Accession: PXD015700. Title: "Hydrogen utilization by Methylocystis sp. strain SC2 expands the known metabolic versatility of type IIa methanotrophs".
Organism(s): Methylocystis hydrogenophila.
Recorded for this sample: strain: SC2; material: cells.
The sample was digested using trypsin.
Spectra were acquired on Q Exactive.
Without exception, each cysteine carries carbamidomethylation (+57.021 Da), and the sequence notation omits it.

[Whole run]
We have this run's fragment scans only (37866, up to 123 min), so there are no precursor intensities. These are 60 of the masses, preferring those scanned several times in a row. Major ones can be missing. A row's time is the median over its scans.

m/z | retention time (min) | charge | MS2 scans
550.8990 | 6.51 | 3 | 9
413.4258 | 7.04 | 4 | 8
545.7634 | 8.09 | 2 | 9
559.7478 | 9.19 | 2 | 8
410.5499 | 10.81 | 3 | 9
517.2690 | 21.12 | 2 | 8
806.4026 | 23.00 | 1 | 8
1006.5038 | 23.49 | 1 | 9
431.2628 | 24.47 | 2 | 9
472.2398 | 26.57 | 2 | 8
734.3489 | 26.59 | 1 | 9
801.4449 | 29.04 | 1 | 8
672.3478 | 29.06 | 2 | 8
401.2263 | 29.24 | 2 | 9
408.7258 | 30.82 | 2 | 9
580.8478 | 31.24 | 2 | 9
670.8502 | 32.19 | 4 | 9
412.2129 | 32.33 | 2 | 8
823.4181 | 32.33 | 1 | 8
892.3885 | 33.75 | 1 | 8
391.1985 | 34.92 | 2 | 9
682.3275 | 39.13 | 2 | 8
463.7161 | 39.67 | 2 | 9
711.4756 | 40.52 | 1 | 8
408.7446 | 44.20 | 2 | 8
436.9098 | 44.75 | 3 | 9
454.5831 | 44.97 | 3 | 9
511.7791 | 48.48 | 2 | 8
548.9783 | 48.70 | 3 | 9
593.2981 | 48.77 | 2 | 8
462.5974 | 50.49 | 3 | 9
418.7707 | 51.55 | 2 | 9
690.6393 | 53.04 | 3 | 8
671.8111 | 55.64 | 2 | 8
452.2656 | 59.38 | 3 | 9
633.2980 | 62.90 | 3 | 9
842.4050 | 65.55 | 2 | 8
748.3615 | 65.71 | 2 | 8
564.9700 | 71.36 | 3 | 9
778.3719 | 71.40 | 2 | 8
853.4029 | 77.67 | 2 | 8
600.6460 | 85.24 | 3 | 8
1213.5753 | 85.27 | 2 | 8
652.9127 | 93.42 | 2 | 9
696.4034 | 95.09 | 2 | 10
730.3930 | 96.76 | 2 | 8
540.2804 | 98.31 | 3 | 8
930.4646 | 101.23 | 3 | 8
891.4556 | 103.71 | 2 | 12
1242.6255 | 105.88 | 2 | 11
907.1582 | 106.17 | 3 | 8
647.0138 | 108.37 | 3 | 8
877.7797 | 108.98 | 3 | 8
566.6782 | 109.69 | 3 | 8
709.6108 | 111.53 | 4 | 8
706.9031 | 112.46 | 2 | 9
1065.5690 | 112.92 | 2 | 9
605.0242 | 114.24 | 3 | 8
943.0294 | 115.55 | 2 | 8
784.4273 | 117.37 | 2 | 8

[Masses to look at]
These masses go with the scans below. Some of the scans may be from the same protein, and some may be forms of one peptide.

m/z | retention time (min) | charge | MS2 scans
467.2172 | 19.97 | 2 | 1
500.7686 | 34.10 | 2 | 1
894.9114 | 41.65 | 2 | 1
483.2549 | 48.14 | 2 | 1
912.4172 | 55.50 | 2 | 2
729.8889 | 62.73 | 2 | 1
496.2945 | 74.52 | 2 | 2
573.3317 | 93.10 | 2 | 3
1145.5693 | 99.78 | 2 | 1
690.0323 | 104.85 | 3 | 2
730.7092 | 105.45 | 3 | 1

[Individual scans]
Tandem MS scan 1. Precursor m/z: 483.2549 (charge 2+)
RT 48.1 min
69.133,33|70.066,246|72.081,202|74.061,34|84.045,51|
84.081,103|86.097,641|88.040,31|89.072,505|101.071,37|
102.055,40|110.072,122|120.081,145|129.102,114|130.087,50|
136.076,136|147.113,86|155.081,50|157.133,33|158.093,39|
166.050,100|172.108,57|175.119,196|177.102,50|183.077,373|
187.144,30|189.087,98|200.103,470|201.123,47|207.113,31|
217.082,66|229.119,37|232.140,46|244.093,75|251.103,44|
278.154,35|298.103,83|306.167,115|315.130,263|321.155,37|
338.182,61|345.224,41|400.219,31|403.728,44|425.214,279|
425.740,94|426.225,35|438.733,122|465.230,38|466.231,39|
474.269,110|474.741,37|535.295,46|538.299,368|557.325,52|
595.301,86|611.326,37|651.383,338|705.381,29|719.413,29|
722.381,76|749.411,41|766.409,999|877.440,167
Assigned peaks:
84.045  imm Q-NH3
86.097  imm L/I
88.040  imm D
101.071  imm Q
136.076  imm Y
158.093  y1-NH3
172.108  a2
175.119  y1
183.077  b2-NH3
200.103  b2
201.123  int. LS
229.119  int. DL
244.093  int. QD
251.103  int. SY
298.103  b3-NH3
315.130  b3
321.155  y2-NH3
338.182  y2
425.214  y3
438.733  y7-H2O^2
474.741  precursor-NH3^2
538.299  y4
651.383  y5
766.409  y6
877.440  y7-NH3
Sequence: AQDLLSYR
Probability: 99%
Source protein: N-acetyltransferase (F7D13_13945, A0ABX6EM71, Methylocystis rosea)

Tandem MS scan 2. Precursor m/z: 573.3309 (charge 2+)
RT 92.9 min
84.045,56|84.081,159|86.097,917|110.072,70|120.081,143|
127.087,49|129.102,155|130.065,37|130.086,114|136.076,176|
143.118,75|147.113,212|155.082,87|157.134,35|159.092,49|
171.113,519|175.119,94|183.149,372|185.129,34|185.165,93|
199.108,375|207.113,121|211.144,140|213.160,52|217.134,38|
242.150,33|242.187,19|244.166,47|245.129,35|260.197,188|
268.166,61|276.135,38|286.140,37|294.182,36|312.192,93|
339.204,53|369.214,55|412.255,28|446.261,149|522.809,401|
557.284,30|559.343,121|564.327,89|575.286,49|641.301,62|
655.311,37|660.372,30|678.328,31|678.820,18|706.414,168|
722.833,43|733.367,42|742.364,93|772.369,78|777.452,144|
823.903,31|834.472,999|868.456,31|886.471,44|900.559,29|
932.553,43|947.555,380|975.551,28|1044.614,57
Assigned peaks:
84.045  imm E-H2O
84.081  imm K-NH3
86.097  imm L/I
120.081  imm F
129.102  y1-H2O
130.086  y1-NH3
147.113  y1
171.113  a2
183.149  int. PI-CO
199.108  b2
211.144  int. PI
242.150  int. IGA
242.187  y2-H2O
260.197  y2
268.166  int. PIG
276.135  int. GAF
294.182  b3-H2O
312.192  b3
339.204  int. PIGA
369.214  b4
446.261  y4
522.809  y10^2
559.343  y5
564.327  precursor-H2O^2
706.414  y6
777.452  y7
834.472  y8
868.456  b9-H2O
886.471  b9
947.555  y9
1044.614  y10
Sequence: TPIGAFLGELK
Probability: 99%
Source protein: Acetyl-CoA C-acyltransferase (F7D13_12845, A0ABX6EJH4, Methylocystis rosea)

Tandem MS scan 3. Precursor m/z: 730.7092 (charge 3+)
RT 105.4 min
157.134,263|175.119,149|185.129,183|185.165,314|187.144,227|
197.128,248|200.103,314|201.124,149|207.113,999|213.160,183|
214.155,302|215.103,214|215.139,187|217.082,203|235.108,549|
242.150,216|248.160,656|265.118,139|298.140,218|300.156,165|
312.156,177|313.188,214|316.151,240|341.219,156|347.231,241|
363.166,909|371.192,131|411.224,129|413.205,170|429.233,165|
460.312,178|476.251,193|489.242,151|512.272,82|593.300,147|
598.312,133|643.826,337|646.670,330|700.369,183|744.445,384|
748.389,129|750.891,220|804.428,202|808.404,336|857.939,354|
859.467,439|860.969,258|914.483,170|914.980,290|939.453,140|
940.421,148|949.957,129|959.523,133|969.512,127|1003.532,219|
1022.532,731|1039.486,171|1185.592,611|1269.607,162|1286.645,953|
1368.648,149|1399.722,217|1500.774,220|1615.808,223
Assigned peaks:
185.165  int. LV-CO
187.144  int. TL-CO
197.128  int. TL-H2O
200.103  int. AQ
201.124  int. VT
207.113  a2
213.160  int. LV
214.155  int. QL-CO
215.103  int. VD
215.139  int. TL
217.082  int. DT
235.108  b2
242.150  int. QL
248.160  y2
265.118  int. TY
298.140  int. VDT-H2O
313.188  int. AQL
316.151  int. VDT
341.219  int. QLV
347.231  y3
363.166  b3
429.233  int. LVDT
460.312  y4
476.251  b4
593.300  y9^2
643.826  y10^2
700.369  y11^2
744.445  y6
750.891  y12^2
808.404  y13^2
857.939  y14^2
859.467  y7
914.483  y15^2
914.980  y15^2 M+1
969.512  y16-H2O^2
1022.532  y8
1185.592  y9
1269.607  y10-NH3
1286.645  y10
1399.722  y11
1500.774  y12
1615.808  y13
Sequence: YAQLVDTLTYYDHFLVTK
Probability: 99%
Source protein: Alpha-1,4 glucan phosphorylase (LMG27198_00300, A0A9W6GQF8, Methylocystis echinoides)

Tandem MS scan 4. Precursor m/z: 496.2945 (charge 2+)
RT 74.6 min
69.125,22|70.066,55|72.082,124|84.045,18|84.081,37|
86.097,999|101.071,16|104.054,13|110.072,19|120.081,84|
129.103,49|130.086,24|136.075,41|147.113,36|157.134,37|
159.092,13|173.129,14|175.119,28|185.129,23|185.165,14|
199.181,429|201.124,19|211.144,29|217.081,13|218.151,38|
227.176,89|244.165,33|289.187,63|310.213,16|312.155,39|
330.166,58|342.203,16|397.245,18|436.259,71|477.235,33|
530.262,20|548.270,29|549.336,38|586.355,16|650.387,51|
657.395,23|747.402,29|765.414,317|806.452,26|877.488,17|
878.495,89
Assigned peaks:
84.081  imm K-NH3
86.097  imm L/I
120.081  imm F
129.103  y1-H2O
130.086  y1-NH3
147.113  y1
199.181  a2
201.124  y2-NH3
217.081  int. DT
218.151  y2
227.176  b2
289.187  y3
312.155  int. IDT-H2O
330.166  int. IDT
342.203  b3
436.259  y4
477.235  int. DTIF
549.336  y5
650.387  y6
747.402  y7-H2O
765.414  y7
878.495  y8
Sequence: LIDTIFAAK
Probability: 50%
Competing matches: LLDTIFAAK, 50%
I/L variants: identical fragment masses.
Source protein: Uncharacterized protein (LMG27198_46510, A0A9W6GZB0, Methylocystis echinoides)

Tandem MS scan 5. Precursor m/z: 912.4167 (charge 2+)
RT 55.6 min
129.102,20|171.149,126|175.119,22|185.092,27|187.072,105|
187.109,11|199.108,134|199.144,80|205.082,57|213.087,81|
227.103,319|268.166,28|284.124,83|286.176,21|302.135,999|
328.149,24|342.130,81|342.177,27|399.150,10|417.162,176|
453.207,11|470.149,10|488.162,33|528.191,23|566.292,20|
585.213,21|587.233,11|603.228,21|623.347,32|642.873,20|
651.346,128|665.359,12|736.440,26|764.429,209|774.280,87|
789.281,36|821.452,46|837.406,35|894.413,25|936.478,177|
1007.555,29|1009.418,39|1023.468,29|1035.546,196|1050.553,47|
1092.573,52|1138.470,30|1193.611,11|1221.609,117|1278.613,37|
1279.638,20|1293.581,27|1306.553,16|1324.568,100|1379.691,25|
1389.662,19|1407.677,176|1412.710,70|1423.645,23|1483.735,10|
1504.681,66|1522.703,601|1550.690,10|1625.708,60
Assigned peaks: none
Sequence: unknown

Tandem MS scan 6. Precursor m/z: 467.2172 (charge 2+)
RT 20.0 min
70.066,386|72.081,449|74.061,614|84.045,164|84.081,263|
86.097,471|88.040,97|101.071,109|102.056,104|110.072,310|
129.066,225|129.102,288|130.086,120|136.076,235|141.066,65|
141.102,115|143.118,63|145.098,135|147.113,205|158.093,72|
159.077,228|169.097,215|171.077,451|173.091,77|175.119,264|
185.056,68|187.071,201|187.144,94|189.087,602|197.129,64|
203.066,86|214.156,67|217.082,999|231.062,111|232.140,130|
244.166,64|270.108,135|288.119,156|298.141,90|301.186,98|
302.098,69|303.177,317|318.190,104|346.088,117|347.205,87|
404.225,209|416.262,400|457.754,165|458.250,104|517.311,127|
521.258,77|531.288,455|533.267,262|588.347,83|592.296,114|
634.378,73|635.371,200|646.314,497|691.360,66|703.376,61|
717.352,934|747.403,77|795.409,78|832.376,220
Assigned peaks:
86.097  imm L/I
88.040  a1
158.093  y1-NH3
175.119  y1
203.066  a2
231.062  b2
346.088  b3
404.225  y4
517.311  y5
588.347  y6
703.376  y7
Sequence: DDDALAASR
Probability: 90%
Source protein: Alpha/beta fold hydrolase (F7D13_10680, A0ABX6EJ41, Methylocystis rosea)

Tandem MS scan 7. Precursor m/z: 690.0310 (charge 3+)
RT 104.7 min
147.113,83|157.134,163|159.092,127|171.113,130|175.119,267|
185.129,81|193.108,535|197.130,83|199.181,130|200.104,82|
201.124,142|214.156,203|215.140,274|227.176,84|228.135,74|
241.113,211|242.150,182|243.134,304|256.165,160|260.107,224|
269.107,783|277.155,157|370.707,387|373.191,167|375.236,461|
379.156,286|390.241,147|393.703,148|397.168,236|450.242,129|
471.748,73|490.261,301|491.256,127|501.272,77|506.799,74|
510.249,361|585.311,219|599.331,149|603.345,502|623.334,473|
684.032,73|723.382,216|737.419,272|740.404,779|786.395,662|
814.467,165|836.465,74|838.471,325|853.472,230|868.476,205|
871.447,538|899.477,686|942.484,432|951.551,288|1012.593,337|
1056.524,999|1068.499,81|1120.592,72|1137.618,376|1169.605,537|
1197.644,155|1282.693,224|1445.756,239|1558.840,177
Assigned peaks: none
Sequence: unknown

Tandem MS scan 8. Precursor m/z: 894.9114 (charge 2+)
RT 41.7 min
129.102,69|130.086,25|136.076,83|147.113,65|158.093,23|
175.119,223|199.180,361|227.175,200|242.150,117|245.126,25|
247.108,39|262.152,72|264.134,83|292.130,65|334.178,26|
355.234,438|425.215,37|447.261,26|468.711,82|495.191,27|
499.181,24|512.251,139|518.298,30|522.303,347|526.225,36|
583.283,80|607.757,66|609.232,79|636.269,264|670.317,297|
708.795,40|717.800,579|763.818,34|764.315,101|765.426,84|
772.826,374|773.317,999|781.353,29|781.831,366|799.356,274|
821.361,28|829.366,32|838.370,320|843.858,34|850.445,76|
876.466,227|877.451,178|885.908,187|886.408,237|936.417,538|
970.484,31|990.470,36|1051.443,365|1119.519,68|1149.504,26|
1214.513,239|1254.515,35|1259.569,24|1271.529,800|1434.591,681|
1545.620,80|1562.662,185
Assigned peaks:
136.076  imm Y
158.093  y1-NH3
175.119  y1
199.180  a2
227.175  b2
242.150  int. LQ
245.126  y2-NH3
262.152  y2
264.134  int. QY-CO
292.130  int. QY
355.234  b3
425.215  y3
468.711  y8^2
499.181  int. YGYD
512.251  y4
518.298  b4
526.225  y9^2
583.283  y5
607.757  y10^2
636.269  y11^2
670.317  y6
708.795  y12-H2O^2
717.800  y12^2
772.826  y13-H2O^2
773.317  y13-NH3^2
781.353  y7-H2O
781.831  y13^2
799.356  y7
829.366  y14-H2O^2
838.370  y14^2
885.908  precursor-H2O^2
886.408  precursor-NH3^2
936.417  y8
990.470  b8
1051.443  y9
1119.519  b9
1214.513  y10
1254.515  y11-NH3
1259.569  b11-H2O
1271.529  y11
1434.591  y12
1545.620  y13-NH3
1562.662  y13
Sequence: LLQYGYDHESASYSR
Probability: 99%
Source protein: Alpha/beta fold hydrolase (F7D13_10680, A0ABX6EJ41, Methylocystis rosea)

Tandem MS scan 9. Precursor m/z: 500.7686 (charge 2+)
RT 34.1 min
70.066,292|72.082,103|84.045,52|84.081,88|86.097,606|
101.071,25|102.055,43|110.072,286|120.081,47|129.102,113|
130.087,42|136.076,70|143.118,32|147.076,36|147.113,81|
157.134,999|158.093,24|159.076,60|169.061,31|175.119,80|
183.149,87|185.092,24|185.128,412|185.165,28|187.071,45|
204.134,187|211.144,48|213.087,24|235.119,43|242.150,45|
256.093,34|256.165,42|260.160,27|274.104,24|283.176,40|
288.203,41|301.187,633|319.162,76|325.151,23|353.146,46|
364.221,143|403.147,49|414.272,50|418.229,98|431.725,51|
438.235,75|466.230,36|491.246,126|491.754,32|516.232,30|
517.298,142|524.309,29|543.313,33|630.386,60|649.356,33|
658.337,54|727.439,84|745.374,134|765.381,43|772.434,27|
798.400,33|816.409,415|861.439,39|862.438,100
Assigned peaks:
70.066  imm P
84.045  imm E-H2O
84.081  imm K-NH3
86.097  imm L/I
102.055  imm E
129.102  y1-H2O
130.087  y1-NH3
147.113  y1
157.134  a2
159.076  int. AS
183.149  int. LP-CO
185.128  b2
204.134  y2
211.144  int. LP
256.093  int. ASD-H2O
256.165  b3
274.104  int. ASD
283.176  y3-H2O
301.187  y3
403.147  int. ASDE
414.272  y4
543.313  y5
658.337  y6
745.374  y7
798.400  y8-H2O
816.409  y8
Sequence: AIASDELPGK
Probability: 99%
Source protein: Acetyl-CoA C-acyltransferase (F7D13_12845, A0ABX6EJH4, Methylocystis rosea)

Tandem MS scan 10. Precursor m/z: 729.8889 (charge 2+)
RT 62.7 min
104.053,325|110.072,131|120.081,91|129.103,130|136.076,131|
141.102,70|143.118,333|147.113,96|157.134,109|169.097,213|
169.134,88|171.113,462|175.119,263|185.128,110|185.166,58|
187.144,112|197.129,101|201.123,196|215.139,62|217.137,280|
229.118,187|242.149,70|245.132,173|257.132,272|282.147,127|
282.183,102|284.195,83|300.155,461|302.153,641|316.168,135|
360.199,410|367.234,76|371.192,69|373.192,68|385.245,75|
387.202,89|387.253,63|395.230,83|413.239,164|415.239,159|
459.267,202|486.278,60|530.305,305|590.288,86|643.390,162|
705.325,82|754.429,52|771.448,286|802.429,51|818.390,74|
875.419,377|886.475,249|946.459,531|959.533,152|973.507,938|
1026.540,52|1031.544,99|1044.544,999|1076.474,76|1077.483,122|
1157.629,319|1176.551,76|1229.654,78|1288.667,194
Assigned peaks:
104.053  imm M
143.118  a2
157.134  int. LA-CO
171.113  b2
175.119  y1
185.128  int. LA
217.137  int. ML-CO
242.149  int. QL
245.132  int. ML
284.195  int. LAV
302.153  b3
316.168  int. MLA
360.199  y4
415.239  b4
459.267  y5
486.278  b5
530.305  y6
643.390  y7
754.429  y8-NH3
771.448  y8
886.475  y9
973.507  y10
1026.540  y11-H2O
1044.544  y11
1157.629  y12
1288.667  y13
Sequence: AVMLASDQLAVGGAR
Probability: 99%
Source protein: Acetyl-CoA C-acyltransferase (F7D13_12845, A0ABX6EJH4, Methylocystis rosea)

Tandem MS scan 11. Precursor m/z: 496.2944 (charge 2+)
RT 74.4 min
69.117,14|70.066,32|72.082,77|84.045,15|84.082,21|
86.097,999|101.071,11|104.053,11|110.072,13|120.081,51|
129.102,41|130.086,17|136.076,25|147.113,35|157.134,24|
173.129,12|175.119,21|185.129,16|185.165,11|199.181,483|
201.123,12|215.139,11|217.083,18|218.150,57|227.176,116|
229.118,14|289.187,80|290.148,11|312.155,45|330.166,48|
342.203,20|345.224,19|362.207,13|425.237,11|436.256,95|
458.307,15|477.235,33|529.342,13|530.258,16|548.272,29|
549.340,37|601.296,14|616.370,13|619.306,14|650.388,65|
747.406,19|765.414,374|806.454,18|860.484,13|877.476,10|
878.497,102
Assigned peaks:
84.082  imm K-NH3
86.097  imm L/I
120.081  imm F
129.102  y1-H2O
130.086  y1-NH3
147.113  y1
199.181  a2
201.123  y2-NH3
215.139  int. TI
217.083  int. DT
218.150  y2
227.176  b2
229.118  int. ID
289.187  y3
290.148  int. FAA
312.155  int. IDT-H2O
330.166  int. IDT
342.203  b3
362.207  int. TIF
425.237  b4-H2O
436.256  y4
477.235  int. DTIF
549.340  y5
650.388  y6
747.406  y7-H2O
765.414  y7
860.484  y8-H2O
878.497  y8
Sequence: LIDTIFAAK
Probability: 50%
Competing matches: LLDTIFAAK, 50%
I/L variants: identical fragment masses.
Source protein: Uncharacterized protein (LMG27198_46510, A0A9W6GZB0, Methylocystis echinoides)

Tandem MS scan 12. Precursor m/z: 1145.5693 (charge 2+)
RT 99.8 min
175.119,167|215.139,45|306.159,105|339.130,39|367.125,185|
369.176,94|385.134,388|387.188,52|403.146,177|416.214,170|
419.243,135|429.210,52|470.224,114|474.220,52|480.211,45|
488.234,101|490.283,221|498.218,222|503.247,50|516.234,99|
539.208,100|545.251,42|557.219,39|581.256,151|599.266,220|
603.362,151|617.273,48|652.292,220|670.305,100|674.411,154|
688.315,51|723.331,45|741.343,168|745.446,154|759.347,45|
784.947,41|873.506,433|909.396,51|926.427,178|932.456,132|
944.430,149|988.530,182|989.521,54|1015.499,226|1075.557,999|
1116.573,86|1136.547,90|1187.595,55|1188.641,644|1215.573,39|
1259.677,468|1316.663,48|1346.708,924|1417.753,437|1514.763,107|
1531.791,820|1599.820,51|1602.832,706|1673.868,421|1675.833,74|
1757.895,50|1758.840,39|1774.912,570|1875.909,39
Assigned peaks:
175.119  y1
215.139  int. TI
306.159  y2
385.134  b4-H2O
387.188  int. DGTI
403.146  b4
419.243  y3
488.234  a5
490.283  y4
498.218  b5-H2O
516.234  b5
599.266  b6-H2O
603.362  y5
617.273  b6
670.305  b7-H2O
674.411  y6
688.315  b7
741.343  b8-H2O
745.446  y7
759.347  b8
873.506  y9
926.427  b10-H2O
944.430  b10
988.530  y10
1075.557  y11
1187.595  a13
1188.641  y12
1215.573  b13
1259.677  y13
1346.708  y14
1417.753  y15
1514.763  y16-NH3
1531.791  y16
1602.832  y17
1673.868  y18
1757.895  y19-NH3
1774.912  y19
Sequence: EDGTITAANASAISDGAAALALMR
Probability: 99%
Source protein: Acetyl-CoA C-acyltransferase (F7D13_12845, A0ABX6EJH4, Methylocystis rosea)

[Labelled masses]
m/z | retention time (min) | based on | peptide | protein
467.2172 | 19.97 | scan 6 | DDDALAASR | Alpha/beta fold hydrolase (A0ABX6EJ41)
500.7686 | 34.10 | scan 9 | AIASDELPGK | Acetyl-CoA C-acyltransferase (A0ABX6EJH4)
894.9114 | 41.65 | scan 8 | LLQYGYDHESASYSR | Alpha/beta fold hydrolase (A0ABX6EJ41)
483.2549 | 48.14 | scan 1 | AQDLLSYR | N-acetyltransferase (A0ABX6EM71)
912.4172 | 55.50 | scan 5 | unlabelled | -
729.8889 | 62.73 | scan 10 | AVMLASDQLAVGGAR | Acetyl-CoA C-acyltransferase (A0ABX6EJH4)
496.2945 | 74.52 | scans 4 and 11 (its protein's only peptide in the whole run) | LIDTIFAAK (I or L uncertain) | Uncharacterized protein (A0A9W6GZB0) (rests on one peptide)
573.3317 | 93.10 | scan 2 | TPIGAFLGELK | Acetyl-CoA C-acyltransferase (A0ABX6EJH4)
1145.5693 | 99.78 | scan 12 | EDGTITAANASAISDGAAALALMR | Acetyl-CoA C-acyltransferase (A0ABX6EJH4)
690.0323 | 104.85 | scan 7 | unlabelled | -
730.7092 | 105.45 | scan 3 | YAQLVDTLTYYDHFLVTK | Alpha-1,4 glucan phosphorylase (A0A9W6GQF8)

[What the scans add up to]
- Scans 2, 9, 10 and 12: 4 peptides of Acetyl-CoA C-acyltransferase (F7D13_12845, A0ABX6EJH4, Methylocystis rosea). These scans cover residues 15-25, 97-111, 216-225 and 240-263 of its 396 residues.
- Scans 6 and 8: 2 peptides of Alpha/beta fold hydrolase (F7D13_10680, A0ABX6EJ41, Methylocystis rosea). These scans cover residues 172-186 and 272-280 of its 406 residues.